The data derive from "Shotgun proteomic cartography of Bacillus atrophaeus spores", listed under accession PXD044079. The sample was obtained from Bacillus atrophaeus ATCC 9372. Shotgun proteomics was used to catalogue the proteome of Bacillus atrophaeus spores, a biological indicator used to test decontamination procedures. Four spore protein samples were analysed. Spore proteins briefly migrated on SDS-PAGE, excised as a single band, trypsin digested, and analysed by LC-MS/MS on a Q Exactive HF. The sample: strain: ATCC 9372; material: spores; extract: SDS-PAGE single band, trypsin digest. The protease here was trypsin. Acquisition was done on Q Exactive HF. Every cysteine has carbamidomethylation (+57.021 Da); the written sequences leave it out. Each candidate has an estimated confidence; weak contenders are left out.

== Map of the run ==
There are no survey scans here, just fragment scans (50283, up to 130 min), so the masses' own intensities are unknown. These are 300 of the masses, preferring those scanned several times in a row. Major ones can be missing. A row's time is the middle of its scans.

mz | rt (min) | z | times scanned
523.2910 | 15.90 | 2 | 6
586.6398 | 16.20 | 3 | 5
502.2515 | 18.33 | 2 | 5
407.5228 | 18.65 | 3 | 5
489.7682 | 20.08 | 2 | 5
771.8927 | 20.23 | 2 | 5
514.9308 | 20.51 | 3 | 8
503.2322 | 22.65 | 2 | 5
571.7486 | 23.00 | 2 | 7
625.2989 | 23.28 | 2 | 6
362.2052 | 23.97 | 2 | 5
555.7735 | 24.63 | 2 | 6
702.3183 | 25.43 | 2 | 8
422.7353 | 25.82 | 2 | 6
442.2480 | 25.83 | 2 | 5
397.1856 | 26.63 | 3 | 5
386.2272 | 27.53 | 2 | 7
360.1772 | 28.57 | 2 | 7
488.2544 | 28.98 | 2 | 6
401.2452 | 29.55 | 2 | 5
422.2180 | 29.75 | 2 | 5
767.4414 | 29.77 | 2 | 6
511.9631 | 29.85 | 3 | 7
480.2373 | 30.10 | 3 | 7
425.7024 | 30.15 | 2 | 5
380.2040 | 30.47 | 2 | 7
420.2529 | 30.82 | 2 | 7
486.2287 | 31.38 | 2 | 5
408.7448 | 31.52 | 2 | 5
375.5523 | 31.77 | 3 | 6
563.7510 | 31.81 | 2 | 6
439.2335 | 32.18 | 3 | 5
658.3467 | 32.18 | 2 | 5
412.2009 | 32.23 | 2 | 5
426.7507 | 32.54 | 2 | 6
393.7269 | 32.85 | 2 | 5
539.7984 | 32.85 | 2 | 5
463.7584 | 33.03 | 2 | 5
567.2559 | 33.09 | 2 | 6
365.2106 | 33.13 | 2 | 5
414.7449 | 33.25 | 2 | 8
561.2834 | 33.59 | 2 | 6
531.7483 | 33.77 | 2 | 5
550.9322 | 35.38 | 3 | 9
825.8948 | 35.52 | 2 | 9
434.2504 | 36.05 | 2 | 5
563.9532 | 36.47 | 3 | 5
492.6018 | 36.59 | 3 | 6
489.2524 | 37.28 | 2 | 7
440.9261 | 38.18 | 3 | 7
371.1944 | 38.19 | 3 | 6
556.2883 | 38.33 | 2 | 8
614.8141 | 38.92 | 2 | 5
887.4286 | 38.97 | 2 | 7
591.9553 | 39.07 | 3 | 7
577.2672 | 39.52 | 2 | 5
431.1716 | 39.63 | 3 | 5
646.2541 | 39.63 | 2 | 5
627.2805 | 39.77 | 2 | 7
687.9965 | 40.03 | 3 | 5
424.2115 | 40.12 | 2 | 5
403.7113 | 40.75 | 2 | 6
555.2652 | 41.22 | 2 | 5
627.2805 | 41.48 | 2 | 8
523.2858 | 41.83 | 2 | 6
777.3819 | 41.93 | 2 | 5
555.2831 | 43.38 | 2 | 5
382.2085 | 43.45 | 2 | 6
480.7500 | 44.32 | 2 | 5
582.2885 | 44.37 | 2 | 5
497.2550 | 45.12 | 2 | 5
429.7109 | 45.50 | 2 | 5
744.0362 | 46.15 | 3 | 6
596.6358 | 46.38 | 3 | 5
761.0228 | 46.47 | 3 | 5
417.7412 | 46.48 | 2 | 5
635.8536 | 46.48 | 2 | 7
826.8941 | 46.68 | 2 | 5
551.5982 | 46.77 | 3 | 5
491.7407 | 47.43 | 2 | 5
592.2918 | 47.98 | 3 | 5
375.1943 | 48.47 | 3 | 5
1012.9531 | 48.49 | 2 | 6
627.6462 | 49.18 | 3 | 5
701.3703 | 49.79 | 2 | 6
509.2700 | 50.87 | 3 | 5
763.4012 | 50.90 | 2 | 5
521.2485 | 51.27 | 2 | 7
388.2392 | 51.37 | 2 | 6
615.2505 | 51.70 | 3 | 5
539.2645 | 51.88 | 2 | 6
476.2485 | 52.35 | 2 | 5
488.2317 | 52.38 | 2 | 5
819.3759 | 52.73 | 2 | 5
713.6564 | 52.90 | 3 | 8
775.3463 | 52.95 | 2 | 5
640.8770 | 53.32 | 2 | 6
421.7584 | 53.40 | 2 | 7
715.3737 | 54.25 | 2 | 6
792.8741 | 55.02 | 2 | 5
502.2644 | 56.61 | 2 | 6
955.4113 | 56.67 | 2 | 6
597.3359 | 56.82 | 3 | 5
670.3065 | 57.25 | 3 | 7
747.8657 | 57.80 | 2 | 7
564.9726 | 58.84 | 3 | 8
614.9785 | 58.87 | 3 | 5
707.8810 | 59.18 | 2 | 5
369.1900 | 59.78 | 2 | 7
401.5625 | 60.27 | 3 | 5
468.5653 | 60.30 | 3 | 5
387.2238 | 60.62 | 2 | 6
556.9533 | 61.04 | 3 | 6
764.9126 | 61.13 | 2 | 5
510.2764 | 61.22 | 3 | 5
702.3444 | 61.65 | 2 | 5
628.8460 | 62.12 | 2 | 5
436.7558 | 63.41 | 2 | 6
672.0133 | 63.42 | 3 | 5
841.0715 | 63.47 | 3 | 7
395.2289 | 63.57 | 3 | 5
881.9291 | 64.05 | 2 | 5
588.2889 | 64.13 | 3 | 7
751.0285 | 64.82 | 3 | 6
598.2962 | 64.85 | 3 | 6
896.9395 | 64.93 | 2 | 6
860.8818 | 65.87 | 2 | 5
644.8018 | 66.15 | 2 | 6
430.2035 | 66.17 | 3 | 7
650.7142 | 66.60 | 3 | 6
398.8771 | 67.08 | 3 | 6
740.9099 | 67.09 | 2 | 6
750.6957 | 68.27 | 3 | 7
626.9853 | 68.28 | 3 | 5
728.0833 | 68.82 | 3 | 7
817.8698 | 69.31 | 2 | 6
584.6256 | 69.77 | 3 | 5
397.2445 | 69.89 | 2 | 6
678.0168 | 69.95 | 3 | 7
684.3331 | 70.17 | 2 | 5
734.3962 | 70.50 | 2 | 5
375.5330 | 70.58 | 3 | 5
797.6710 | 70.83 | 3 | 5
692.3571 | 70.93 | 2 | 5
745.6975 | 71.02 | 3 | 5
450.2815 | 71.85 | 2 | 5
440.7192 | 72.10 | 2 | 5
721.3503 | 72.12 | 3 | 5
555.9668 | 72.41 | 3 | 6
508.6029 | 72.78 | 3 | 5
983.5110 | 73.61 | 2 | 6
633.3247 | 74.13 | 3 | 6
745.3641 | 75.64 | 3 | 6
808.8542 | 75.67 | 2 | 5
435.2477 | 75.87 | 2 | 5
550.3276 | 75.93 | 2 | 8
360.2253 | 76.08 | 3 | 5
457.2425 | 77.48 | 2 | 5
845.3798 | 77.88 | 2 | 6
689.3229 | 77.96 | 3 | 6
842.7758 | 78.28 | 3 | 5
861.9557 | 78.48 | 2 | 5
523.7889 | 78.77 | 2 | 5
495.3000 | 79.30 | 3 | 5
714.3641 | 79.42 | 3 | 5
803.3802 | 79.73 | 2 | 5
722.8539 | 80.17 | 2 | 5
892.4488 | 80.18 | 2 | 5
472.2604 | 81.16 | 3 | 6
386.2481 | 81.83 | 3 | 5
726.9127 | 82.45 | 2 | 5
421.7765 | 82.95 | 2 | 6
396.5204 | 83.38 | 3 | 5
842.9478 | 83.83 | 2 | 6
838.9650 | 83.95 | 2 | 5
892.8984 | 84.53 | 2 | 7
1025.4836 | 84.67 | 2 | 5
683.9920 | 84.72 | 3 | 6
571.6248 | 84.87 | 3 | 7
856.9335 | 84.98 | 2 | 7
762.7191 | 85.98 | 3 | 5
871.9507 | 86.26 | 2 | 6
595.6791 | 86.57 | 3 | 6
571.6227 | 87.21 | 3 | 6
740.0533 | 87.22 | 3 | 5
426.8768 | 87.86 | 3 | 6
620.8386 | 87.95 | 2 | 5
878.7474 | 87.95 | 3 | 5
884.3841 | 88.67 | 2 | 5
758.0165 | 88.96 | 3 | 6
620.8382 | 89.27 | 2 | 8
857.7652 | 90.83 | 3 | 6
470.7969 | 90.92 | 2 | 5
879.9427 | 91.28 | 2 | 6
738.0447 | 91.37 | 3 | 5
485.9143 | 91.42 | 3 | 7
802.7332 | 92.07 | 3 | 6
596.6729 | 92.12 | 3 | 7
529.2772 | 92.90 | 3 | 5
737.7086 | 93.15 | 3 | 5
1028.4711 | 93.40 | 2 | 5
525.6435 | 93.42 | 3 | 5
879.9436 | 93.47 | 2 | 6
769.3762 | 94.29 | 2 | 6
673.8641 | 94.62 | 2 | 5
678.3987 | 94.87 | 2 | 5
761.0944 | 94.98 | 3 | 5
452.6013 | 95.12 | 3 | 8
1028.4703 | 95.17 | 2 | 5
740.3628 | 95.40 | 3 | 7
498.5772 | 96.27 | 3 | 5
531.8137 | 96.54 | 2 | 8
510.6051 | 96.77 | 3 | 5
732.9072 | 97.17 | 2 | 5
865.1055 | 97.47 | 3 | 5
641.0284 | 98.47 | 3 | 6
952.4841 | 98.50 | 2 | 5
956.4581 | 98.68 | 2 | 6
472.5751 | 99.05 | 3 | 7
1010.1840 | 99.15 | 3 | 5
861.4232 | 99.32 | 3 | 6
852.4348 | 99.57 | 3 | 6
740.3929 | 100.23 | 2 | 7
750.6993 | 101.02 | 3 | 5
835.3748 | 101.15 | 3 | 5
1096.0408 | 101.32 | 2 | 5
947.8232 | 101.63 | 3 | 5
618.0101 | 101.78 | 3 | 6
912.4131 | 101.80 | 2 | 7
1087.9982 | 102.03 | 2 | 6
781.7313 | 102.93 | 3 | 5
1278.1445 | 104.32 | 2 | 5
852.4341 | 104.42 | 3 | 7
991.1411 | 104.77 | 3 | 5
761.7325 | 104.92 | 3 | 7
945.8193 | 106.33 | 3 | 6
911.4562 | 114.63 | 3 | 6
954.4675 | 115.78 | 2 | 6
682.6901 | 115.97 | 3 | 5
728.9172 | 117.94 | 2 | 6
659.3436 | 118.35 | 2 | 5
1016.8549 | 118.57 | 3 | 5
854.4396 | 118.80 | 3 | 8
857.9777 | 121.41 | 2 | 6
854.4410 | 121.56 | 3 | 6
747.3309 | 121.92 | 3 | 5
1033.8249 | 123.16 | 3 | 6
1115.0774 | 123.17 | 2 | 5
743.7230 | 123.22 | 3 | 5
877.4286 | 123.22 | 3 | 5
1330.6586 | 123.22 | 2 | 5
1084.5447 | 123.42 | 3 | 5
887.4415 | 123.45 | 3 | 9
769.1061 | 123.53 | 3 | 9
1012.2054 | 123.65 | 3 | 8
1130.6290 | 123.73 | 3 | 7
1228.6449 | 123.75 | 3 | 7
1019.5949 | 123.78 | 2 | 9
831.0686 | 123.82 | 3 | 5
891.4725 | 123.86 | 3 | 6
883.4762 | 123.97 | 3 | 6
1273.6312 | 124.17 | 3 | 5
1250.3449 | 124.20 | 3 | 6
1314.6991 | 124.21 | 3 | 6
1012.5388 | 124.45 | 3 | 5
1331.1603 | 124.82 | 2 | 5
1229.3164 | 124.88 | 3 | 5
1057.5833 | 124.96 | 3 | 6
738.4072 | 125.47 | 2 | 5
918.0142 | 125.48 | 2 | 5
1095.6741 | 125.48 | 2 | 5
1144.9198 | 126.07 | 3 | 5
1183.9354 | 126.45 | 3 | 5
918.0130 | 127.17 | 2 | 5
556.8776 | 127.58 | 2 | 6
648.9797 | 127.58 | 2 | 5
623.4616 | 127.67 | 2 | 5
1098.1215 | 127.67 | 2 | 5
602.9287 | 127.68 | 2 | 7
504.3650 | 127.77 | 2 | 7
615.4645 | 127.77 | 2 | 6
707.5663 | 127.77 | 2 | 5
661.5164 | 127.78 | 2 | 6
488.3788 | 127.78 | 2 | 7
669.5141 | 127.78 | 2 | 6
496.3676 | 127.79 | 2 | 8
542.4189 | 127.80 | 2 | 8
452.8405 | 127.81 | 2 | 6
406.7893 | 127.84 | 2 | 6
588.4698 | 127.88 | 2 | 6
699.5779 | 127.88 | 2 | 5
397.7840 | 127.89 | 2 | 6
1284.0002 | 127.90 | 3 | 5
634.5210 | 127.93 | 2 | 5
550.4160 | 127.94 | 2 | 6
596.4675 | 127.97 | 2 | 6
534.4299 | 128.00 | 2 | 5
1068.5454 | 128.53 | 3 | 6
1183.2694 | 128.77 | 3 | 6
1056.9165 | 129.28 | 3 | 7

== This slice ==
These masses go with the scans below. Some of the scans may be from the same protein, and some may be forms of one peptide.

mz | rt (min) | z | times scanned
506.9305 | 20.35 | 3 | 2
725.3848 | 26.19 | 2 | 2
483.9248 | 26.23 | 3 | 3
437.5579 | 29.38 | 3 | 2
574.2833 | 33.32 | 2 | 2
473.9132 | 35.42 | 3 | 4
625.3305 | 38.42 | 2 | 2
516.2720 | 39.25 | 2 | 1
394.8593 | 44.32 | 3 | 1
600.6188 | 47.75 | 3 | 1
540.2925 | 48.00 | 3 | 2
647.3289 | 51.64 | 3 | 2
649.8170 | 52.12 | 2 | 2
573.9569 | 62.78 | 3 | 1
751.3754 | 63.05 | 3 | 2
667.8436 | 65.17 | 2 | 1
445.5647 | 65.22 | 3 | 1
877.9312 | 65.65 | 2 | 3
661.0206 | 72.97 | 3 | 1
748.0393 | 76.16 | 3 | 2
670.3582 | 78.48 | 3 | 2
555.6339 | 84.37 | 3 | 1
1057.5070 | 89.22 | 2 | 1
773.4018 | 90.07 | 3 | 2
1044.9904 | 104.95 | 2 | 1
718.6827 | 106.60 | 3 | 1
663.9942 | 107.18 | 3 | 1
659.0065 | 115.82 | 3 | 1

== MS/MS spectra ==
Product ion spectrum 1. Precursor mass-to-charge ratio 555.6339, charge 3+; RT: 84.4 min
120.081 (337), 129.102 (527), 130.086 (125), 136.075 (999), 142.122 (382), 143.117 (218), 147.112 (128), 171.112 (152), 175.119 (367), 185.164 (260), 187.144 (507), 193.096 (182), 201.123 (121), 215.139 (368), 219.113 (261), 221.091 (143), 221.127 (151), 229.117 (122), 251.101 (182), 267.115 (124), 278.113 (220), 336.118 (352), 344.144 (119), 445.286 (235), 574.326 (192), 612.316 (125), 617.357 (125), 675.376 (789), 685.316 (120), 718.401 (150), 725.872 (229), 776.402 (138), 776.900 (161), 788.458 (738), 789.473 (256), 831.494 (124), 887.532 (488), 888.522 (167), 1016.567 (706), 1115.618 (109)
Labelled peaks: y1 +R = 175.119, y4 +AAK = 445.286, y5 +E = 574.326, y6 +T = 675.376, y7 +I = 788.458, y8 +V = 887.532, y9 +E = 1016.567, y13^2 = 725.872, y14^2 +T = 776.402, b2 +LT = 215.139, a2 = 187.144, GY-CO internal = 193.096, VE-CO internal = 201.123, GY internal = 221.091, VE internal = 229.117, GYD internal = 336.118, DVE internal = 344.144, imm Y = 136.075, y14^2+i = 776.900
Assignment: LTGYDVEVITEAAKR, 99%
Protein: Cystine ABC transporter (Substrate-binding lipoprotein) (BATR1942_20480, A0ABM5M4V6)

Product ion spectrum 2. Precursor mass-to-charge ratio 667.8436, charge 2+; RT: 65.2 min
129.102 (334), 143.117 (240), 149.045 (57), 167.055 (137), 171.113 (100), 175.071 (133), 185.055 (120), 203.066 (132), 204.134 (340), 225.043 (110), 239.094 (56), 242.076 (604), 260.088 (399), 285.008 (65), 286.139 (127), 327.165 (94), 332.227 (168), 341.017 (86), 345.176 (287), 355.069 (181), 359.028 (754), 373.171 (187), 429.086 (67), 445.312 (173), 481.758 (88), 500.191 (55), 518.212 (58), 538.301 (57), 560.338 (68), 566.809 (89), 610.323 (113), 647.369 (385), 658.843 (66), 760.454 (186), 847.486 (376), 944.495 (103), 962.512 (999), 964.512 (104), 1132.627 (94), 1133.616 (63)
Labelled peaks: y2 +GK = 204.134, y3 +K = 332.227, y4 +L = 445.312, y5 +D = 560.338, y6 +S = 647.369, y7 +L = 760.454, y8 +S = 847.486, y9 +D = 962.512, y9^2 = 481.758, y10^2 +I = 538.301, y11 +G = 1132.627, y11^2 = 566.809, y12^2 +S = 610.323, b2 +DS = 203.066, b3 +G = 260.088, b4 +I = 373.171, y1-H2O = 129.102, y9-H2O = 944.495, b2-H2O = 185.055, b3-H2O = 242.076, a2 = 175.071, a4 = 345.176, parent-H2O^2 = 658.843, GI-CO internal = 143.117, GI internal = 171.113, GID internal = 286.139
Assignment: DSGIDSLSDLKGK, 99%
Protein: High affinity arginine ABC transporter binding lipoprotein (BATR1942_10300, A0ABM5LZ24)

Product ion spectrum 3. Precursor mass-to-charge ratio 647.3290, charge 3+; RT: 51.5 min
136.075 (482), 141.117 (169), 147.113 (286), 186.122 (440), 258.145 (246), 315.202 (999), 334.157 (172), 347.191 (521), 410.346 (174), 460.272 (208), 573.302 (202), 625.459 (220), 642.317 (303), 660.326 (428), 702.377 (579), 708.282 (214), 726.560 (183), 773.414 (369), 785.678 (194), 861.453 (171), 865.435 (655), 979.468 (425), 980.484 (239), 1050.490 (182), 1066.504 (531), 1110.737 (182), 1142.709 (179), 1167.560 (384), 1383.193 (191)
Labelled peaks: y1 +K = 147.113, y3 +AE = 347.191, y4 +L = 460.272, y6 +NQ = 702.377, y7 +Y = 865.435, y8 +N = 979.468, y9 +S = 1066.504, y10 +T = 1167.560, b2 +GK = 186.122, b6 = 573.302, b7 +S = 660.326, b8 +L = 773.414, y2-H2O = 258.145, b7-H2O = 642.317, imm Y = 136.075
Assignment: GKTSAQSLTSNYNQLAEK, 99%
Protein: Cystine ABC transporter (Substrate-binding lipoprotein) (BATR1942_20480, A0ABM5M4V6)

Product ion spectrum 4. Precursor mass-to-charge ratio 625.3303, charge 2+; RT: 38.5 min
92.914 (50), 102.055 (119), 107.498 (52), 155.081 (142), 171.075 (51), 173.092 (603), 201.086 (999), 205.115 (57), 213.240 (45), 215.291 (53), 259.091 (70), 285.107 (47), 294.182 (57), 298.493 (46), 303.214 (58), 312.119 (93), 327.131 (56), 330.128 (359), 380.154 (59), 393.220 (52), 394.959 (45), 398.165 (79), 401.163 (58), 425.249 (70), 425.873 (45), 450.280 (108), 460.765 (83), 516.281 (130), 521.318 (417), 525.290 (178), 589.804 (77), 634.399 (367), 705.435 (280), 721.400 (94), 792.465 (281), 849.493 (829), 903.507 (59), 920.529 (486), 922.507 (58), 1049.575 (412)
Labelled peaks: y2 +RK = 303.214, y3 +F = 450.280, y4 +A = 521.318, y5 +I = 634.399, y6 +A = 705.435, y7 +S = 792.465, y8 +G = 849.493, y8^2 = 425.249, y9 +A = 920.529, y9^2 = 460.765, y10 +E = 1049.575, y10^2 = 525.290, y11^2 +E = 589.804, b2 +AE = 201.086, b3 +E = 330.128, b4 +A = 401.163, y9-NH3 = 903.507, y10-H2O^2 = 516.281, b3-H2O = 312.119, a2 = 173.092, EE internal = 259.091, imm E = 102.055
Assignment: AEEAGSAIAFRK, 99%
Protein: High affinity arginine ABC transporter binding lipoprotein (BATR1942_10300, A0ABM5LZ24)

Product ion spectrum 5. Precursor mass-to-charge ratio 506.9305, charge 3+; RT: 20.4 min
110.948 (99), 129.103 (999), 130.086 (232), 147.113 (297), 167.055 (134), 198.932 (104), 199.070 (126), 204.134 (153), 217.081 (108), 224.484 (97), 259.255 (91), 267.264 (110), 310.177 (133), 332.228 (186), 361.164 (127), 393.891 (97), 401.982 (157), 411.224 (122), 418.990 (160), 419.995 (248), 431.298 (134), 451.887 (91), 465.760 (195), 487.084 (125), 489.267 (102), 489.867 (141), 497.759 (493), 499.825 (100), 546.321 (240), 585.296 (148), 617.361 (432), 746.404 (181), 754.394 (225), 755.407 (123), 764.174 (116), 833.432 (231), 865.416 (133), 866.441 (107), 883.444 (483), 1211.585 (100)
Labelled peaks: y1 +K = 147.113, y2 +G = 204.134, y3 +K = 332.228, y4 +V = 431.298, y5 +D = 546.321, y6 +A = 617.361, y7 +E = 746.404, y8 +S = 833.432, b5 = 585.296, y1-H2O = 129.103, y1-NH3 = 130.086
Assignment: NNKDITSEADVKGK, 99%
Protein: Cystine ABC transporter (Substrate-binding lipoprotein) (BATR1942_20480, A0ABM5M4V6)

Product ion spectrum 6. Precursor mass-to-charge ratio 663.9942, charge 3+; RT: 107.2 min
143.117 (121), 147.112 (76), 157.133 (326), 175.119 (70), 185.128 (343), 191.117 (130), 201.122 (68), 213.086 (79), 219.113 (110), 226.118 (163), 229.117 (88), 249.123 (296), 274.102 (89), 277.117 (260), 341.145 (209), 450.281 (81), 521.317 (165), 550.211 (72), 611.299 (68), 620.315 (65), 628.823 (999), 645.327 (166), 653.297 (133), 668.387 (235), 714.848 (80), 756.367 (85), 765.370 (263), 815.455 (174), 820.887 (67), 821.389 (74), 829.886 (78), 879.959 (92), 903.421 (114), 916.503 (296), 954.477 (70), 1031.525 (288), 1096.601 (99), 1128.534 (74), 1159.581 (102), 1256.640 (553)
Labelled peaks: y1 +K = 147.112, y3 +FR = 450.281, y4 +A = 521.317, y5 +F = 668.387, y6 +F = 815.455, y7 +T = 916.503, y8 +D = 1031.525, y9 +Q = 1159.581, y10 +P = 1256.640, y10^2 = 628.823, y12^2 +GD = 714.848, y13^2 +T = 765.370, y14^2 +E = 829.886, y15^2 +F = 903.421, b2 +IA = 185.128, y10-NH3^2 = 620.315, y13-H2O^2 = 756.367, y14-H2O^2 = 820.887, a2 = 157.133, AF-CO internal = 191.117, DP internal = 213.086, AF internal = 219.113, PQ internal = 226.118, TF internal = 249.123, TGD internal = 274.102, FE internal = 277.117, DPQ internal = 341.145, y14-H2O^2+i = 821.389
Assignment: IAFETGDPQDTFFAFRK, 99%
Protein: Cystine ABC transporter (Substrate-binding lipoprotein) (BATR1942_20480, A0ABM5M4V6)

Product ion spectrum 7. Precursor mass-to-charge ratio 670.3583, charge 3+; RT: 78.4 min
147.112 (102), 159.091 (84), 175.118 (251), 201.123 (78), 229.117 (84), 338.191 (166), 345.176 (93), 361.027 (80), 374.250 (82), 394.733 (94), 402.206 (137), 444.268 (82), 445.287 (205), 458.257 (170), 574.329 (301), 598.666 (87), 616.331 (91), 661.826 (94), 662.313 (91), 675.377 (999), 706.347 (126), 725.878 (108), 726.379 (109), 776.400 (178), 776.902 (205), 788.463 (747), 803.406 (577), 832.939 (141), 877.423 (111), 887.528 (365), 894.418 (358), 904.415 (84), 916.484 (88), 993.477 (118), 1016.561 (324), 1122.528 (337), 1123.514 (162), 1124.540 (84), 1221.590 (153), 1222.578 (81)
Compared with scan 1, this peptide measures about 344.17 Da heavier. Recurring here: scan 1's y4, y5, y6, y7, y8, y9, y13^2 and y14^2.
Labelled peaks: y1 +R = 175.118, y3 +AK = 374.250, y4 +A = 445.287, y5 +E = 574.329, y6 +T = 675.377, y6^2 = 338.191, y7 +I = 788.463, y7^2 = 394.733, y8 +V = 887.528, y8^2 = 444.268, y9 +E = 1016.561, y13^2 = 725.878, y14^2 +T = 776.400, y15^2 +L = 832.939, b3 +TDK = 345.176, b4 +L = 458.257, b6 +TG = 616.331, b8 +YD = 894.418, b9 +V = 993.477, b10 +E = 1122.528, b11 +V = 1221.590, VE-CO internal = 201.123, VE internal = 229.117, y13^2+i = 726.379, y14^2+i = 776.902
Assignment: TDKLTGYDVEVITEAAKR, 99%
Protein: Cystine ABC transporter (Substrate-binding lipoprotein) (BATR1942_20480, A0ABM5M4V6)

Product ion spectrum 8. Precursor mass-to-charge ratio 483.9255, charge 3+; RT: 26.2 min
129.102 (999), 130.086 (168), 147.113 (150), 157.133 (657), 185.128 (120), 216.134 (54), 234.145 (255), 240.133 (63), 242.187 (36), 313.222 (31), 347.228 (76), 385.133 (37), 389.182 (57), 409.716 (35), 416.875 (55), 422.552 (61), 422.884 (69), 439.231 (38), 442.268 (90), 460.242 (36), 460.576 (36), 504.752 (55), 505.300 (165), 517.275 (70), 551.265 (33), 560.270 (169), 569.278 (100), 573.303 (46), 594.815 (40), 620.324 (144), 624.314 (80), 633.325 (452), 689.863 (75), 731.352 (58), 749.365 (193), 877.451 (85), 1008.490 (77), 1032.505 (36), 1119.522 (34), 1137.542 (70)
Labelled peaks: y1 +K = 147.113, y2 +S = 234.145, y3 +L = 347.228, y5 +GT = 505.300, y6 +D = 620.324, y7 +E = 749.365, y8 +K = 877.451, y8^2 = 439.231, y9 +M = 1008.490, y9^2 = 504.752, y10 +E = 1137.542, y10^2 = 569.278, y11^2 +K = 633.325, y11^3 = 422.552, y12^2 +L = 689.863, y12^3 = 460.242, b2 +AL = 185.128, b3 +K = 313.222, b4 +E = 442.268, b5 +M = 573.303, y1-H2O = 129.102, y1-NH3 = 130.086, y2-H2O = 216.134, y7-H2O = 731.352, y10-H2O = 1119.522, y10-H2O^2 = 560.270, y11-H2O^2 = 624.314, a2 = 157.133, LK internal = 242.187, KEM internal = 389.182, KEMK internal = 517.275, y11^3+i = 422.884, y12^3+i = 460.576
Assignment: ALKEMKEDGTLSK, 99%
Protein: Cystine ABC transporter (Substrate-binding lipoprotein) (BATR1942_20480, A0ABM5M4V6)

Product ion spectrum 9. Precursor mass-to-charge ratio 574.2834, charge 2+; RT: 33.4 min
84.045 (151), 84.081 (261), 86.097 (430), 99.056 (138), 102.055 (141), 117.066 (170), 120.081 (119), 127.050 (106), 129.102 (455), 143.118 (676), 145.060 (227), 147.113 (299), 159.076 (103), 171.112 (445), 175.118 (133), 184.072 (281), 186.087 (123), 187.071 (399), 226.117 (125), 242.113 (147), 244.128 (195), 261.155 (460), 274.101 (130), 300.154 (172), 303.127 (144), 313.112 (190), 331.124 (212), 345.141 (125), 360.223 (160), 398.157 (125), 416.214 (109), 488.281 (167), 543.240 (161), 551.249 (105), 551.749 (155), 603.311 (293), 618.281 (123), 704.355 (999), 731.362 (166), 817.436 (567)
Labelled peaks: y1 +K = 147.113, y2 +N = 261.155, y3 +V = 360.223, y4 +Q = 488.281, y5 +D = 603.311, y6 +T = 704.355, y7 +L = 817.436, b2 +GS = 145.060, b4 +GE = 331.124, y1-H2O = 129.102, y2-NH3 = 244.128, b2-H2O = 127.050, b3-H2O = 184.072, b4-H2O = 313.112, a2 = 117.066, a4 = 303.127, GE-CO internal = 159.076, GE internal = 187.071, SGE internal = 274.101, GEL internal = 300.154, TDQ internal = 345.141, imm E-H2O = 84.045, imm K-NH3 = 84.081, imm L/I = 86.097, imm E = 102.055
Assignment: GSGELTDQVNK, 99%
Protein: Cystine ABC transporter (Substrate-binding lipoprotein) (BATR1942_20480, A0ABM5M4V6)

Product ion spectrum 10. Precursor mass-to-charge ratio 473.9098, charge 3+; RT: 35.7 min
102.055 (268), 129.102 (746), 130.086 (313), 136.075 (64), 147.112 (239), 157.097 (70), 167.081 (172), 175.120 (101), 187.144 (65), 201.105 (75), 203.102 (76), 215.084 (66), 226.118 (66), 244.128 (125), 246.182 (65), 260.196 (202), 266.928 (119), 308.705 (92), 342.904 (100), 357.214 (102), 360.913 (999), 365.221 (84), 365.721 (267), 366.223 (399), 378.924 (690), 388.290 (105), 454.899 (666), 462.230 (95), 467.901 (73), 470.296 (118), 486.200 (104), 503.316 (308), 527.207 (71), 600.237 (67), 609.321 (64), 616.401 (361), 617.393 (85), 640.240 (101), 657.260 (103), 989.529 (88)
Labelled peaks: y1 +K = 147.112, y2 +L = 260.196, y3 +K = 388.290, y4 +D = 503.316, y5 +L = 616.401, y5^2 = 308.705, y1-H2O = 129.102, y1-NH3 = 130.086, b4-H2O = 486.200, b5-H2O = 600.237, b6-H2O = 657.260, a1 = 102.055, parent-H2O^3 = 467.901, LDK internal = 357.214, LDKL internal = 470.296
Assignment: EMKDNGELDKLK, 90%
Protein: High affinity arginine ABC transporter binding lipoprotein (BATR1942_10300, A0ABM5LZ24)

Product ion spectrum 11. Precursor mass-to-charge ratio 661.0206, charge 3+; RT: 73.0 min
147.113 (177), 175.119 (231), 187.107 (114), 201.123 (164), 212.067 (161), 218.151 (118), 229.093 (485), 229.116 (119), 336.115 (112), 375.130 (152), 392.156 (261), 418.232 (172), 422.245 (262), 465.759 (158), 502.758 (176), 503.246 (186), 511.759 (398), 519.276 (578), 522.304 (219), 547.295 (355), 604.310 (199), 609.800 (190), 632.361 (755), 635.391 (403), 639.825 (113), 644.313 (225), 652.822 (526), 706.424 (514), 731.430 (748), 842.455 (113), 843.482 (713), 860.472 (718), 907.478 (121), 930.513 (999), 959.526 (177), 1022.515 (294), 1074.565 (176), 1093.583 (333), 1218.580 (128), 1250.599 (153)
Labelled peaks: y1 +K = 147.113, y2 +A = 218.151, y4 +EA = 418.232, y5 +T = 519.276, y6 +I = 632.361, y7 +V = 731.430, y8 +E = 860.472, y9 +V = 959.526, y10 +D = 1074.565, b8 = 907.478, b9 +D = 1022.515, b9^2 = 511.759, y2-NH3 = 201.123, y8-H2O = 842.455, b9-H2O^2 = 502.758, b9-NH3^2 = 503.246
Assignment: KTDKLTGYDVEVITEAAK, 99%
Protein: Cystine ABC transporter (Substrate-binding lipoprotein) (BATR1942_20480, A0ABM5M4V6)
Likely interfering peptide: NNYSHALSLFR (2+, m/z 661.33): y1 = 175.119, b2 = 229.093, b3 = 392.156, y4 = 522.304, y5 = 635.391, y6 = 706.424, y7 = 843.482, y8 = 930.513, y9 = 1093.583

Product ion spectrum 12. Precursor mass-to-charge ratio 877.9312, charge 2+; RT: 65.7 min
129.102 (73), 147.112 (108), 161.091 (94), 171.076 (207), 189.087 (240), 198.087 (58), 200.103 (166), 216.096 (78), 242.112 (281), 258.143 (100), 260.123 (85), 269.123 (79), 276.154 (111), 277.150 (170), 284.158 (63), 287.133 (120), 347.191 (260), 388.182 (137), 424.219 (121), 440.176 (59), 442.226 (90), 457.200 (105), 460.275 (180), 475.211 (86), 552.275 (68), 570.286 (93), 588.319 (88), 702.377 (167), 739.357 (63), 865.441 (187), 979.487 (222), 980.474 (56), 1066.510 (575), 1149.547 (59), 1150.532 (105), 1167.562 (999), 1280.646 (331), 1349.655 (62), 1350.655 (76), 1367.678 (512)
Relative to scan 3, the neutral mass is about 185.12 Da lighter. Recurring here: scan 3's y1, y3, y4, y6, y7, y8, y9 and y10. Moved by the same mass: scan 3's b6 to 388.182 (b4 here), b7 to 475.211 (b5 here).
Labelled peaks: y1 +K = 147.112, y2 +E = 276.154, y3 +A = 347.191, y4 +L = 460.275, y6 +NQ = 702.377, y7 +Y = 865.441, y8 +N = 979.487, y9 +S = 1066.510, y10 +T = 1167.562, y11 +L = 1280.646, y12 +S = 1367.678, b2 +TS = 189.087, b3 +A = 260.123, b4 +Q = 388.182, b5 +S = 475.211, y1-H2O = 129.102, y2-H2O = 258.143, y10-H2O = 1149.547, y10-NH3 = 1150.532, y12-H2O = 1349.655, y12-NH3 = 1350.655, b2-H2O = 171.076, b3-H2O = 242.112, b5-H2O = 457.200, b6-H2O = 570.286, a2 = 161.091, QS-H2O internal = 198.087, AQ internal = 200.103, QS internal = 216.096, SAQ-H2O internal = 269.123, SAQ internal = 287.133, QLAE internal = 442.226
Assignment: TSAQSLTSNYNQLAEK, 99%
Protein: Cystine ABC transporter (Substrate-binding lipoprotein) (BATR1942_20480, A0ABM5M4V6)

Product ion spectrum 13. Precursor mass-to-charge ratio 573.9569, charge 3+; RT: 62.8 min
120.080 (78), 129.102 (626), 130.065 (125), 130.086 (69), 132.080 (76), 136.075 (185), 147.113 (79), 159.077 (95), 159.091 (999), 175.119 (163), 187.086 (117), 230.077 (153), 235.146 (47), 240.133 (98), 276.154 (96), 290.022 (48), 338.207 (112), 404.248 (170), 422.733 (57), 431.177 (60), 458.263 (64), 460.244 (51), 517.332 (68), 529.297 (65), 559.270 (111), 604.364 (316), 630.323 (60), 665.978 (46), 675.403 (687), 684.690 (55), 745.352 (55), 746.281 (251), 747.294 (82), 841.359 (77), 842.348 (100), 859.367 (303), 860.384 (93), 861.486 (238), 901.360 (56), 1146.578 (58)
Labelled peaks: y1 +K = 147.113, y2 +E = 276.154, y3 +K = 404.248, y4 +I = 517.332, y5 +S = 604.364, y6 +A = 675.403, y6^2 = 338.207, y7 +W = 861.486, b2 +DN = 230.077, b7 = 746.281, b8 +L = 859.367, y1-H2O = 129.102, y1-NH3 = 130.086, y7-NH3^2 = 422.733, b8-H2O = 841.359, b8-NH3 = 842.348, AS internal = 159.077, DSDL internal = 431.177, SIKE internal = 458.263, imm W = 159.091
Assignment: DNAKDSDLWASIKEK, 99%
Protein: Cystine ABC transporter (Substrate-binding lipoprotein) (BATR1942_20480, A0ABM5M4V6)

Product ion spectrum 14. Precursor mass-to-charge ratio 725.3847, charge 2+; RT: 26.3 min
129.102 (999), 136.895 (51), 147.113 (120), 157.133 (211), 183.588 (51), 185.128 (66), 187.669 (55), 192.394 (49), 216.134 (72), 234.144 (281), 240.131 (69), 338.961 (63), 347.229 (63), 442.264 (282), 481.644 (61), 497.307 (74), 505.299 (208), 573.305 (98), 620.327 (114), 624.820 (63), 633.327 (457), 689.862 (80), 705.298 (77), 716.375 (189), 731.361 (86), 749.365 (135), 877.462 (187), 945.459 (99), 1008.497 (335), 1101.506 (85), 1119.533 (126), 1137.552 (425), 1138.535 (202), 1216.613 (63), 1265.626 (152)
The same neutral mass as scan 8, in a different charge state and at about the same time. The peaks in common include scan 8's y5, y6, y7, y8, y9, y10, y11^2 and y12^2.
Labelled peaks: y1 +K = 147.113, y2 +S = 234.144, y3 +L = 347.229, y5 +GT = 505.299, y6 +D = 620.327, y7 +E = 749.365, y8 +K = 877.462, y9 +M = 1008.497, y10 +E = 1137.552, y11 +K = 1265.626, y11^2 = 633.327, y12^2 +L = 689.862, b2 +AL = 185.128, b4 +KE = 442.264, b5 +M = 573.305, b8 +KED = 945.459, b11 +GTL = 1216.613, y1-H2O = 129.102, y2-H2O = 216.134, y7-H2O = 731.361, y10-H2O = 1119.533, y11-NH3^2 = 624.820, a2 = 157.133, parent-H2O^2 = 716.375
Assignment: ALKEMKEDGTLSK, 99%
Protein: Cystine ABC transporter (Substrate-binding lipoprotein) (BATR1942_20480, A0ABM5M4V6)

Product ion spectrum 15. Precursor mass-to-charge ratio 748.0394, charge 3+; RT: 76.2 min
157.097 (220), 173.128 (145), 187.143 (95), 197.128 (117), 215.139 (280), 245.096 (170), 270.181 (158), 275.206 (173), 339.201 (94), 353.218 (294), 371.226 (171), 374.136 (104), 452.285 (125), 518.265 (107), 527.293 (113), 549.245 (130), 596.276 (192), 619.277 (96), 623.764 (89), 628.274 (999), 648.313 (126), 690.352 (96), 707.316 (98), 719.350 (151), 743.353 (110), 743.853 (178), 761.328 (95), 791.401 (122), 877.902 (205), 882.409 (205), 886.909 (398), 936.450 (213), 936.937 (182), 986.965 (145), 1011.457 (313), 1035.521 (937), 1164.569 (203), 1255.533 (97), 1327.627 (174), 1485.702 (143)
Labelled peaks: y2 +KK = 275.206, y4 +HD = 527.293, y5 +Y = 690.352, y6 +T = 791.401, y8 +PF = 1035.521, y8^2 = 518.265, y9 +E = 1164.569, y10 +Y = 1327.627, y12 +GT = 1485.702, y12^2 = 743.353, y15^2 +GTE = 886.909, y16^2 +V = 936.450, y17^2 +T = 986.965, b2 +GV = 157.097, b3 +L = 270.181, b4 +T = 371.226, y15-H2O^2 = 877.902, b4-H2O = 353.218, b5-H2O = 452.285, LT-CO internal = 187.143, LT-H2O internal = 197.128, LT internal = 215.139, FTYH internal = 549.245, PFTYHD internal = 761.328, y12^2+i = 743.853
Assignment: GVLTVGTEGTYEPFTYHDKK, 99%
Protein: Cystine ABC transporter (Substrate-binding lipoprotein) (BATR1942_20480, A0ABM5M4V6)

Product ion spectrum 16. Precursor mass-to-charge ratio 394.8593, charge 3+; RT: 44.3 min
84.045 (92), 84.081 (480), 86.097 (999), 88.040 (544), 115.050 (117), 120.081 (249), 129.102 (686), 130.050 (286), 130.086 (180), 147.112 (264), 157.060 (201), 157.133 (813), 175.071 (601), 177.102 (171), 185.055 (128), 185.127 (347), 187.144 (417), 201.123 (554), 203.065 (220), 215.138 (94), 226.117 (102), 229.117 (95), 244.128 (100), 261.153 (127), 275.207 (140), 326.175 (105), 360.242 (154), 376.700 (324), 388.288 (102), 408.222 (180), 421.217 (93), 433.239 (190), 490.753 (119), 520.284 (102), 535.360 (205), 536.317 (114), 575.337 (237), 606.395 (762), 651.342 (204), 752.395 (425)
Labelled peaks: y1 +K = 147.112, y2 +N = 261.153, y3 +F = 408.222, y4 +K = 536.317, y5 +D = 651.342, y5^2 = 326.175, y6 +T = 752.395, y6^2 = 376.700, y7^2 +L = 433.239, y8^2 +D = 490.753, b2 +DS = 203.065, y1-H2O = 129.102, y1-NH3 = 130.086, y2-NH3 = 244.128, b2-H2O = 185.055, a1 = 88.040, a2 = 175.071, LT-CO internal = 187.144, DL-CO internal = 201.123, LT internal = 215.138, DL internal = 229.117, imm K-NH3 = 84.081, imm L/I = 86.097, imm F = 120.081
Assignment: DSDLTDKFNK, 99%
Protein: High affinity arginine ABC transporter binding lipoprotein (BATR1942_10300, A0ABM5LZ24)

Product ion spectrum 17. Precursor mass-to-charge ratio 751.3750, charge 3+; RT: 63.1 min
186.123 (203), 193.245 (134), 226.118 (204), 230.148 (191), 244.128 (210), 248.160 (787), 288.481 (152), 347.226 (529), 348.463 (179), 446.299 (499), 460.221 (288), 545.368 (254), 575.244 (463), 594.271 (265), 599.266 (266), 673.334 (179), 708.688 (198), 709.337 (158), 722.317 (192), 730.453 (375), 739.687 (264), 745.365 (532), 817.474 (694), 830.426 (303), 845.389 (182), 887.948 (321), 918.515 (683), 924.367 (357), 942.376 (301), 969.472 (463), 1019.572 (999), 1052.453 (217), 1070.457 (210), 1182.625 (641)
Labelled peaks: y2 +TK = 248.160, y3 +V = 347.226, y4 +V = 446.299, y5 +V = 545.368, y7 +NA = 730.453, y8 +S = 817.474, y9 +T = 918.515, y10 +T = 1019.572, y11 +Y = 1182.625, y15^2 = 830.426, y16^2 +D = 887.948, y17^2 +Y = 969.472, b8 = 942.376, b9 +K = 1070.457, y2-H2O = 230.148, b4-H2O = 460.221, b5-H2O = 575.244, b6-H2O = 722.317, b8-H2O = 924.367, b9-H2O = 1052.453, b15-H2O^2 = 845.389, parent-H2O^3 = 745.365, GK internal = 186.123, DK internal = 244.128
Assignment: EGKYDFSDKYTTSNAVVVTK, 99%
Protein: Cystine ABC transporter (Substrate-binding lipoprotein) (BATR1942_20480, A0ABM5M4V6)

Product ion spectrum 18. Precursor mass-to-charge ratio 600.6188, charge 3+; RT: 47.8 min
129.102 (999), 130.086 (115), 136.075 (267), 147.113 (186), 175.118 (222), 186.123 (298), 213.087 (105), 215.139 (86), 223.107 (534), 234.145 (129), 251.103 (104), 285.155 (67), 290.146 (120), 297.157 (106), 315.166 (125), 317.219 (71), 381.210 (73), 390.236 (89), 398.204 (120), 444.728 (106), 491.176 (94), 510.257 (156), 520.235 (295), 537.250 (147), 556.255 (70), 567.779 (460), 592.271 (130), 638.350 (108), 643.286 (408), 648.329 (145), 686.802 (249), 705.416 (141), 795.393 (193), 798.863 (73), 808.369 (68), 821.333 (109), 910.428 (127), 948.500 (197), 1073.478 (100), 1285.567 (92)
Labelled peaks: y1 +R = 175.118, y2 +D = 290.146, y4 +TE = 520.235, y5 +K = 648.329, y6 +F = 795.393, y6^2 = 398.204, y7 +D = 910.428, y8 +Y = 1073.478, y8^2 = 537.250, y10 +PD = 1285.567, y10^2 = 643.286, y11^2 +S = 686.802, b2 +GK = 186.123, b3 +E = 315.166, y13-H2O^2 = 798.863, b3-H2O = 297.157, PD internal = 213.087, PDYD internal = 491.176, imm Y = 136.075
Assignment: GKELSPDYDFKTEDR, 99%
Protein: High affinity arginine ABC transporter binding lipoprotein (BATR1942_10300, A0ABM5LZ24)

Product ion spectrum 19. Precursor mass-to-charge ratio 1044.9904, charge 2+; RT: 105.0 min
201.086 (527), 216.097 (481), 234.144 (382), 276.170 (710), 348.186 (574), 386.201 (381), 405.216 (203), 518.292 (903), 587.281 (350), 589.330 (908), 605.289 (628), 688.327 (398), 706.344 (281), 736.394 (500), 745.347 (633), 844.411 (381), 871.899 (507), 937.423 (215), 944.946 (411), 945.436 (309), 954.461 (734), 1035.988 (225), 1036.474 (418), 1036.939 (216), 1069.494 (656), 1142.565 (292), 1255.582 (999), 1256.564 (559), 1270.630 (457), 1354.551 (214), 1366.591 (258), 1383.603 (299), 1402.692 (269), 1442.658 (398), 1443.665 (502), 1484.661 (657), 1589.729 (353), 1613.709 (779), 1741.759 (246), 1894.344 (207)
Labelled peaks: y2 +SK = 234.144, y3 +N = 348.186, y5 +GL = 518.292, y6 +A = 589.330, y7 +F = 736.394, y9 +SM = 954.461, y10 +D = 1069.494, y11 +W = 1255.582, y13 +TQ = 1484.661, y14 +E = 1613.709, y16^2 +FK = 944.946, b2 +AE = 201.086, b5 +FKE = 605.289, b6 +T = 706.344, b15 = 1741.759, y12-NH3 = 1366.591, b5-H2O = 587.281, b6-H2O = 688.327, parent-H2O^2 = 1035.988, parent-NH3^2 = 1036.474, FK internal = 276.170
Assignment: AEFKETQWDSMFAGLNSK, 99%
Protein: Cystine ABC transporter (Substrate-binding lipoprotein) (BATR1942_20480, A0ABM5M4V6)

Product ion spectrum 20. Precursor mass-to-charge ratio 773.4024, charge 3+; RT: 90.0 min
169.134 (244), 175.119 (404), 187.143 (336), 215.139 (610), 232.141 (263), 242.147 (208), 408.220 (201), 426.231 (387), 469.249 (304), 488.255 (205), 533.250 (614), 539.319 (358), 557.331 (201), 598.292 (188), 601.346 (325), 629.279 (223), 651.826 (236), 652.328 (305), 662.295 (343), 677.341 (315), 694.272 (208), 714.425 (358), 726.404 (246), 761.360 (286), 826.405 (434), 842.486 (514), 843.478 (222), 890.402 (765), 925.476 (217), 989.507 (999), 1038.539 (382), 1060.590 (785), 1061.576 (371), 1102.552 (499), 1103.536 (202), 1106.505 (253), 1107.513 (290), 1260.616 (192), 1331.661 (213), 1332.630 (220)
Labelled peaks: y1 +R = 175.119, y2 +G = 232.141, y4 +QQ = 488.255, y5 +I = 601.346, y6 +L = 714.425, y7 +Q = 842.486, y9 +AF = 1060.590, b8 = 726.404
Assignment: AGAKVEGIEGM[+15.9949]AQAFQLIQQGR, 90%
Protein: Cystine ABC transporter (Substrate-binding lipoprotein) (BATR1942_20480, A0ABM5M4V6)

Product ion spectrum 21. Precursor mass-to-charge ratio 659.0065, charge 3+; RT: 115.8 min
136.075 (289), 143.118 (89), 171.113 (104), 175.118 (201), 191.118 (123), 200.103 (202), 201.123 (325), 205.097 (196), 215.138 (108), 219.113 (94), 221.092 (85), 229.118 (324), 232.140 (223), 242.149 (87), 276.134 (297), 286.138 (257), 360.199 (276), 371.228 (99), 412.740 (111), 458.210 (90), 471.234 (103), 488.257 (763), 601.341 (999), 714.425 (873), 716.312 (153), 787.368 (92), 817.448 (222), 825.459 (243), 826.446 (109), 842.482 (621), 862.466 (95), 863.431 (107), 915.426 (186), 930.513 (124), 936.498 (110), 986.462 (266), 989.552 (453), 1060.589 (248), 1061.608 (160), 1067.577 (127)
Against scan 20, the neutral mass is about 343.19 Da lighter. Shared peaks include scan 20's y1, y2, y4, y5, y6, y7 and y9.
Labelled peaks: y1 +R = 175.118, y2 +G = 232.140, y3 +Q = 360.199, y4 +Q = 488.257, y5 +I = 601.341, y6 +L = 714.425, y7 +Q = 842.482, y8 +F = 989.552, y9 +A = 1060.589, b2 +VE = 229.118, b3 +G = 286.138, b8 = 787.368, b9 +Q = 915.426, b10 +A = 986.462, y4-NH3 = 471.234, y7-NH3 = 825.459, a2 = 201.123, GI-CO internal = 143.118, GI internal = 171.113, AF-CO internal = 191.118, AQ internal = 200.103, AF internal = 219.113, QL internal = 242.149, FQ internal = 276.134
Assignment: VEGIEGMAQAFQLIQQGR, 99%
Protein: Cystine ABC transporter (Substrate-binding lipoprotein) (BATR1942_20480, A0ABM5M4V6)

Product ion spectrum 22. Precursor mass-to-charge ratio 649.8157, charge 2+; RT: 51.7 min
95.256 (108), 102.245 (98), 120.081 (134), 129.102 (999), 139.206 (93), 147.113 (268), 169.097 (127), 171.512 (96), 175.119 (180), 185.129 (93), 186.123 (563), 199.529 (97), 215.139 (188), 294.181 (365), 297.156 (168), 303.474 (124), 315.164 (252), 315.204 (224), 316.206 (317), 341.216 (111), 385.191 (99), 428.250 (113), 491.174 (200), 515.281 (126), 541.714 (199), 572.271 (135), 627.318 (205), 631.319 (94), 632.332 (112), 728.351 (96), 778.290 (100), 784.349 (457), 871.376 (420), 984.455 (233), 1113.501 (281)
Compared with scan 18, this peptide measures about 501.22 Da lighter. Recurring here: that scan's b2 and b3. Moved by the same mass: that scan's y5 to 147.113 (y1 here), y6 to 294.181 (y2 here), y8 to 572.271 (y4 here), y10 to 784.349 (y6 here).
Labelled peaks: y1 +K = 147.113, y2 +F = 294.181, y4 +YD = 572.271, y6 +PD = 784.349, y7 +S = 871.376, y8 +L = 984.455, y9 +E = 1113.501, b2 +GK = 186.123, b3 +E = 315.164, b4 +L = 428.250, b5 +S = 515.281, y1-H2O = 129.102, b2-NH3 = 169.097, b3-H2O = 297.156, PDYD internal = 491.174, imm F = 120.081
Assignment: GKELSPDYDFK, 99%
Protein: High affinity arginine ABC transporter binding lipoprotein (BATR1942_10300, A0ABM5LZ24)

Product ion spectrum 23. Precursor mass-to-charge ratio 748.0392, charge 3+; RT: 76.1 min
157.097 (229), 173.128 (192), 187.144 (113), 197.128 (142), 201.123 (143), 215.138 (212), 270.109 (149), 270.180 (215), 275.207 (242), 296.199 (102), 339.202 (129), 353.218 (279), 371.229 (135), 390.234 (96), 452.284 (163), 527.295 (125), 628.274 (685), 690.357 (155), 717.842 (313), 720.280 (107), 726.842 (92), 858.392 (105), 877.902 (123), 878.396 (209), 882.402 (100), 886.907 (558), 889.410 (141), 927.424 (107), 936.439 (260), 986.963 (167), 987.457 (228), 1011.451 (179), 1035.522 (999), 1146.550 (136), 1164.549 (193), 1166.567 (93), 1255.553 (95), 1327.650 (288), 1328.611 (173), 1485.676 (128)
The same precursor as scan 15 and at about the same time. Shared peaks include scan 15's y4, y5, y8, y9, y12, y15^2, y16^2 and y17^2.
Labelled peaks: y2 +KK = 275.207, y3 +D = 390.234, y4 +H = 527.295, y5 +Y = 690.357, y8 +PFT = 1035.522, y9 +E = 1164.549, y12 +GTY = 1485.676, y14^2 +TE = 858.392, y15^2 +G = 886.907, y16^2 +V = 936.439, y17^2 +T = 986.963, b2 +GV = 157.097, b3 +L = 270.180, b4 +T = 371.229, y9-H2O = 1146.550, y15-H2O^2 = 877.902, y15-NH3^2 = 878.396, y16-H2O^2 = 927.424, b4-H2O = 353.218, b5-H2O = 452.284, TV-CO internal = 173.128, LT-CO internal = 187.144, LT-H2O internal = 197.128, TV internal = 201.123, LT internal = 215.138, y17^2+i = 987.457
Assignment: GVLTVGTEGTYEPFTYHDKK, 99%
Protein: Cystine ABC transporter (Substrate-binding lipoprotein) (BATR1942_20480, A0ABM5M4V6)

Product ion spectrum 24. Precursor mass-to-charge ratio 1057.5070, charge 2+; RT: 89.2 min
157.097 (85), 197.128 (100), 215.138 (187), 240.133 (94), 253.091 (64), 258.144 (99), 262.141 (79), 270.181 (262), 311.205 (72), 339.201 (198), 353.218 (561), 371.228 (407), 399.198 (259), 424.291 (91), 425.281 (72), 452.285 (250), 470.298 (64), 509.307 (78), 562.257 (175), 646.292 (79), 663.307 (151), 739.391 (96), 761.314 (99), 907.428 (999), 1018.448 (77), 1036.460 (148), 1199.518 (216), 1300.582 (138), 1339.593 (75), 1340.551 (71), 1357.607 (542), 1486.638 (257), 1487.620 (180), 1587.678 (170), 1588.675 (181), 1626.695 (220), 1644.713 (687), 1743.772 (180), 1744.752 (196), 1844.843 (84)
Against scan 23, this peptide measures about 128.10 Da lighter. Recurring here: that scan's b2, b3 and b4. Moved by the same mass: scan 23's y3 to 262.141 (y2 here), y4 to 399.198 (y3 here), y5 to 562.257 (y4 here), y8 to 907.428 (y7 here), y9 to 1036.460 (y8 here).
Labelled peaks: y2 +DK = 262.141, y3 +H = 399.198, y4 +Y = 562.257, y5 +T = 663.307, y7 +PF = 907.428, y8 +E = 1036.460, y9 +Y = 1199.518, y10 +T = 1300.582, y11 +G = 1357.607, y12 +E = 1486.638, y13 +T = 1587.678, y14 +G = 1644.713, y15 +V = 1743.772, y16 +T = 1844.843, b2 +GV = 157.097, b3 +L = 270.181, b4 +T = 371.228, b5 +V = 470.298, y5-NH3 = 646.292, y8-H2O = 1018.448, y11-H2O = 1339.593, y14-H2O = 1626.695, b4-H2O = 353.218, b5-H2O = 452.285, b6-H2O = 509.307, b8-H2O = 739.391, LT-H2O internal = 197.128, LT internal = 215.138, TVG-H2O internal = 240.133, HD internal = 253.091, TVG internal = 258.144, y13+i = 1588.675
Assignment: GVLTVGTEGTYEPFTYHDK, 99%
Protein: Cystine ABC transporter (Substrate-binding lipoprotein) (BATR1942_20480, A0ABM5M4V6)

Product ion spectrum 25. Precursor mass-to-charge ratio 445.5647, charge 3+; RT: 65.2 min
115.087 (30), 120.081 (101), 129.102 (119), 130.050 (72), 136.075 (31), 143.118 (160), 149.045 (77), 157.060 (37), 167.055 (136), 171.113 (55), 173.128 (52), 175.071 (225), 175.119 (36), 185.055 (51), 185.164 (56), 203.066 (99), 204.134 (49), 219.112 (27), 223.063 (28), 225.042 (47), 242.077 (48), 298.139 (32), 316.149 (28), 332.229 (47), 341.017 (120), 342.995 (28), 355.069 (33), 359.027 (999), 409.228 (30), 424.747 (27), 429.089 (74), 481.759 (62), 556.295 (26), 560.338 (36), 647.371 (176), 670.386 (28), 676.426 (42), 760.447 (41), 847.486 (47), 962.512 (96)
The same neutral mass as scan 2, in a different charge state and at about the same time. Shared peaks include scan 2's y2, y3, y5, y6, y7, y8, y9 and y9^2.
Labelled peaks: y2 +GK = 204.134, y3 +K = 332.229, y5 +DL = 560.338, y6 +S = 647.371, y7 +L = 760.447, y8 +S = 847.486, y9 +D = 962.512, y9^2 = 481.759, b2 +DS = 203.066, y1-H2O = 129.102, b2-H2O = 185.055, b3-H2O = 242.077, a2 = 175.071, IDS-H2O internal = 298.139, IDS internal = 316.149
Assignment: DSGIDSLSDLKGK, 99%
Protein: High affinity arginine ABC transporter binding lipoprotein (BATR1942_10300, A0ABM5LZ24)

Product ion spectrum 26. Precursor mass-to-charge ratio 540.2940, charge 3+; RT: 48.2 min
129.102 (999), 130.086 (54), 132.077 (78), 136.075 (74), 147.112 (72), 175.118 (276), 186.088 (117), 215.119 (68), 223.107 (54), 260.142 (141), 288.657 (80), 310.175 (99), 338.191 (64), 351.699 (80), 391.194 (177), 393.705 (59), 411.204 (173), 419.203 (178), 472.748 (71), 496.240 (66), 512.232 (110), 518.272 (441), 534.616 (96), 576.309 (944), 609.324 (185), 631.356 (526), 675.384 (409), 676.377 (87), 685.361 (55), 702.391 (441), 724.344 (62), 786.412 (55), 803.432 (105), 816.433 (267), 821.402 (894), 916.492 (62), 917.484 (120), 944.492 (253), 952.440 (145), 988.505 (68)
Labelled peaks: y1 +R = 175.118, y3 +TD = 391.194, y5 +GK = 576.309, y5^2 = 288.657, y6 +V = 675.384, y6^2 = 338.191, y7 +Q = 803.432, y8 +N = 917.484, y9 +A = 988.505, b3 +RFD = 419.203, b4 +V = 518.272, b5 +I = 631.356, b6 +A = 702.391, b6^2 = 351.699, b7 +N = 816.433, b8 +Q = 944.492, b8^2 = 472.748, y7-NH3 = 786.412, y7-NH3^2 = 393.705, b6-NH3 = 685.361, a8 = 916.492, parent-NH3^3 = 534.616, AN internal = 186.088
Assignment: RFDVIANQVGKTDR, 99%
Protein: Cystine ABC transporter (Substrate-binding lipoprotein) (BATR1942_20480, A0ABM5M4V6)

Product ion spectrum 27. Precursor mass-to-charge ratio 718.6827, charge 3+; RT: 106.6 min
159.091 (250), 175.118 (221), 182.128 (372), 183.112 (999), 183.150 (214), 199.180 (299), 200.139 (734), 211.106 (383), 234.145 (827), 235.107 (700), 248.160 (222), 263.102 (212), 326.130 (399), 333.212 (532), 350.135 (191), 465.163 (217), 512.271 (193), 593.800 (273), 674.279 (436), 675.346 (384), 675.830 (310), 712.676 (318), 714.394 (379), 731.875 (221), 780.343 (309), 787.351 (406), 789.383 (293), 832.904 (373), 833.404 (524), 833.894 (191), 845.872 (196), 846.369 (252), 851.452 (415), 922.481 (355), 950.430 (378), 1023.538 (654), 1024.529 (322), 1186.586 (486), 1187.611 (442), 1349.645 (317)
Labelled peaks: y2 +SK = 234.145, y3 +V = 333.212, y6 +HMI = 714.394, y7 +H = 851.452, y8 +A = 922.481, y9 +T = 1023.538, y9^2 = 512.271, y10 +Y = 1186.586, y10^2 = 593.800, y11 +Y = 1349.645, y11^2 = 675.346, y12^2 +I = 731.875, y13^2 +D = 789.383, y14^2 +S = 832.904, b2-NH3 = 211.106, b3-NH3 = 326.130, b6-H2O = 674.279, b7-H2O = 787.351, b8-H2O = 950.430, b13-H2O^2 = 780.343, b14-H2O^2 = 845.872, b14-NH3^2 = 846.369, a2 = 200.139, parent-H2O^3 = 712.676, FS internal = 235.107, DF internal = 263.102, DFS internal = 350.135, y14^2+i = 833.404
Assignment: QVDFSDIYYTAHHMIVSK, 99%
Protein: High affinity arginine ABC transporter binding lipoprotein (BATR1942_10300, A0ABM5LZ24)

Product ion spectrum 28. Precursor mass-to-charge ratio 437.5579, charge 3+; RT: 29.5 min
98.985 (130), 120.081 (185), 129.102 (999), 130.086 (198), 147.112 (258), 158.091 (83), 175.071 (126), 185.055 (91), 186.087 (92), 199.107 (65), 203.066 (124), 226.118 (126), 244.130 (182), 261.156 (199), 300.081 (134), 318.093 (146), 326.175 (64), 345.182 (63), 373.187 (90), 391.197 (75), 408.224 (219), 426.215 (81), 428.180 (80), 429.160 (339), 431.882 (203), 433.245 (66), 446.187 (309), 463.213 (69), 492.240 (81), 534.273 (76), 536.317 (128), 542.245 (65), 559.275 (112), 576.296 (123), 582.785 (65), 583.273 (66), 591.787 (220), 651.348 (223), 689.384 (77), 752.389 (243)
Relative to scan 16, the neutral mass is about 128.10 Da heavier. Shared peaks include scan 16's y1, y2, y3, y4, y5, y5^2, y6 and y7^2.
Labelled peaks: y1 +K = 147.112, y2 +N = 261.156, y3 +F = 408.224, y4 +K = 536.317, y5 +D = 651.348, y5^2 = 326.175, y6 +T = 752.389, y7^2 +L = 433.245, y9^2 +SD = 534.273, y10^2 +D = 591.787, b2 +KD = 244.130, b4 +SD = 446.187, b5 +L = 559.275, b10^2 = 582.785, y1-H2O = 129.102, y1-NH3 = 130.086, y3-NH3 = 391.197, y10-NH3^2 = 583.273, b2-H2O = 226.118, b4-H2O = 428.180, b4-NH3 = 429.160, b5-NH3 = 542.245, parent-NH3^3 = 431.882, DS-CO internal = 175.071, DS-H2O internal = 185.055, DS internal = 203.066, DSD-H2O internal = 300.081, DSD internal = 318.093, imm F = 120.081
Assignment: KDSDLTDKFNK, 99%
Protein: High affinity arginine ABC transporter binding lipoprotein (BATR1942_10300, A0ABM5LZ24)

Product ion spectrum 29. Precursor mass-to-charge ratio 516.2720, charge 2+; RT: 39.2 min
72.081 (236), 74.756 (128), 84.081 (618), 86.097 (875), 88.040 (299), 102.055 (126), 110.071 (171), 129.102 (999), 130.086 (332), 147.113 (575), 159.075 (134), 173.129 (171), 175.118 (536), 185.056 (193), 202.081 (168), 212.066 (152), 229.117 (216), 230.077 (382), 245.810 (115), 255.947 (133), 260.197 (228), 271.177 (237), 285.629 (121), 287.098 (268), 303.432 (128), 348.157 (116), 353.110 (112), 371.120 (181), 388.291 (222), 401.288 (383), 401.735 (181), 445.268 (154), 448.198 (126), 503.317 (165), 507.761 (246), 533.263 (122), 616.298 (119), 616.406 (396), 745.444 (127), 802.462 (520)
Against scan 10, this peptide measures about 388.18 Da lighter. Shared peaks include scan 10's y1, y2, y3, y4 and y5.
Labelled peaks: y1 +K = 147.113, y2 +L = 260.197, y3 +K = 388.291, y4 +D = 503.317, y5 +L = 616.406, y6 +E = 745.444, y7 +G = 802.462, y7^2 = 401.735, b2 +DN = 230.077, b3 +G = 287.098, y1-H2O = 129.102, y1-NH3 = 130.086, b2-H2O = 212.066, a1 = 88.040, a2 = 202.081, parent-NH3^2 = 507.761, LD internal = 229.117, imm K-NH3 = 84.081, imm L/I = 86.097, imm E = 102.055
Assignment: DNGELDKLK, 99%
Protein: High affinity arginine ABC transporter binding lipoprotein (BATR1942_10300, A0ABM5LZ24)

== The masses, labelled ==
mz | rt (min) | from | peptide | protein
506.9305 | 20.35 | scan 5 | NNKDITSEADVKGK | Cystine ABC transporter (Substrate-binding lipoprotein) (A0ABM5M4V6)
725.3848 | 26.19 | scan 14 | ALKEMKEDGTLSK | Cystine ABC transporter (Substrate-binding lipoprotein) (A0ABM5M4V6)
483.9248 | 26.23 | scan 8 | ALKEMKEDGTLSK | Cystine ABC transporter (Substrate-binding lipoprotein) (A0ABM5M4V6)
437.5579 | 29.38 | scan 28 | KDSDLTDKFNK | High affinity arginine ABC transporter binding lipoprotein (A0ABM5LZ24)
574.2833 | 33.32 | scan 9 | GSGELTDQVNK | Cystine ABC transporter (Substrate-binding lipoprotein) (A0ABM5M4V6)
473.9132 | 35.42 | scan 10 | EMKDNGELDKLK | High affinity arginine ABC transporter binding lipoprotein (A0ABM5LZ24)
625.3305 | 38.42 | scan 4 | AEEAGSAIAFRK | High affinity arginine ABC transporter binding lipoprotein (A0ABM5LZ24)
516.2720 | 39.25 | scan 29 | DNGELDKLK | High affinity arginine ABC transporter binding lipoprotein (A0ABM5LZ24)
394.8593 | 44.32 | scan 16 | DSDLTDKFNK | High affinity arginine ABC transporter binding lipoprotein (A0ABM5LZ24)
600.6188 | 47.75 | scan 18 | GKELSPDYDFKTEDR | High affinity arginine ABC transporter binding lipoprotein (A0ABM5LZ24)
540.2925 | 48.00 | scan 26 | RFDVIANQVGKTDR | Cystine ABC transporter (Substrate-binding lipoprotein) (A0ABM5M4V6)
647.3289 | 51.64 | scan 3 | GKTSAQSLTSNYNQLAEK | Cystine ABC transporter (Substrate-binding lipoprotein) (A0ABM5M4V6)
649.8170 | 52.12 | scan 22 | GKELSPDYDFK | High affinity arginine ABC transporter binding lipoprotein (A0ABM5LZ24)
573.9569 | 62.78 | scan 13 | DNAKDSDLWASIKEK | Cystine ABC transporter (Substrate-binding lipoprotein) (A0ABM5M4V6)
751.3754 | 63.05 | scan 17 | EGKYDFSDKYTTSNAVVVTK | Cystine ABC transporter (Substrate-binding lipoprotein) (A0ABM5M4V6)
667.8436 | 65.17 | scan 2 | DSGIDSLSDLKGK | High affinity arginine ABC transporter binding lipoprotein (A0ABM5LZ24)
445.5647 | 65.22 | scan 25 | DSGIDSLSDLKGK | High affinity arginine ABC transporter binding lipoprotein (A0ABM5LZ24)
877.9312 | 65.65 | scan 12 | TSAQSLTSNYNQLAEK | Cystine ABC transporter (Substrate-binding lipoprotein) (A0ABM5M4V6)
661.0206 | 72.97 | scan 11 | KTDKLTGYDVEVITEAAK | Cystine ABC transporter (Substrate-binding lipoprotein) (A0ABM5M4V6)
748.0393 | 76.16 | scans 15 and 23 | GVLTVGTEGTYEPFTYHDKK | Cystine ABC transporter (Substrate-binding lipoprotein) (A0ABM5M4V6)
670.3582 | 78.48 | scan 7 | TDKLTGYDVEVITEAAKR | Cystine ABC transporter (Substrate-binding lipoprotein) (A0ABM5M4V6)
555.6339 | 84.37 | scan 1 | LTGYDVEVITEAAKR | Cystine ABC transporter (Substrate-binding lipoprotein) (A0ABM5M4V6)
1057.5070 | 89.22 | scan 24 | GVLTVGTEGTYEPFTYHDK | Cystine ABC transporter (Substrate-binding lipoprotein) (A0ABM5M4V6)
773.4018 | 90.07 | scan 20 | AGAKVEGIEGM[+15.9949]AQAFQLIQQGR | Cystine ABC transporter (Substrate-binding lipoprotein) (A0ABM5M4V6)
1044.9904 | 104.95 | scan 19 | AEFKETQWDSMFAGLNSK | Cystine ABC transporter (Substrate-binding lipoprotein) (A0ABM5M4V6)
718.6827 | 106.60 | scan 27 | QVDFSDIYYTAHHMIVSK | High affinity arginine ABC transporter binding lipoprotein (A0ABM5LZ24)
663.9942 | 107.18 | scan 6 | IAFETGDPQDTFFAFRK | Cystine ABC transporter (Substrate-binding lipoprotein) (A0ABM5M4V6)
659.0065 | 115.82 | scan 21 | VEGIEGMAQAFQLIQQGR | Cystine ABC transporter (Substrate-binding lipoprotein) (A0ABM5M4V6)

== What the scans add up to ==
- Scans 1, 3, 5, 6, 7, 8, 9, 11, 12, 13, 14, 15, 17, 19, 20, 21, 23, 24 and 26: 17 peptides of Cystine ABC transporter (Substrate-binding lipoprotein) (BATR1942_20480, A0ABM5M4V6). These scans cover residues 30-82, 87-138, 140-191 and 216-256 of its 268 residues.
- Scans 2, 4, 10, 16, 18, 22, 25, 27, 28 and 29: 9 peptides of High affinity arginine ABC transporter binding lipoprotein (BATR1942_10300, A0ABM5LZ24). These scans cover residues 107-124, 126-138, 152-166, 211-232 and 236-247 of its 255 residues.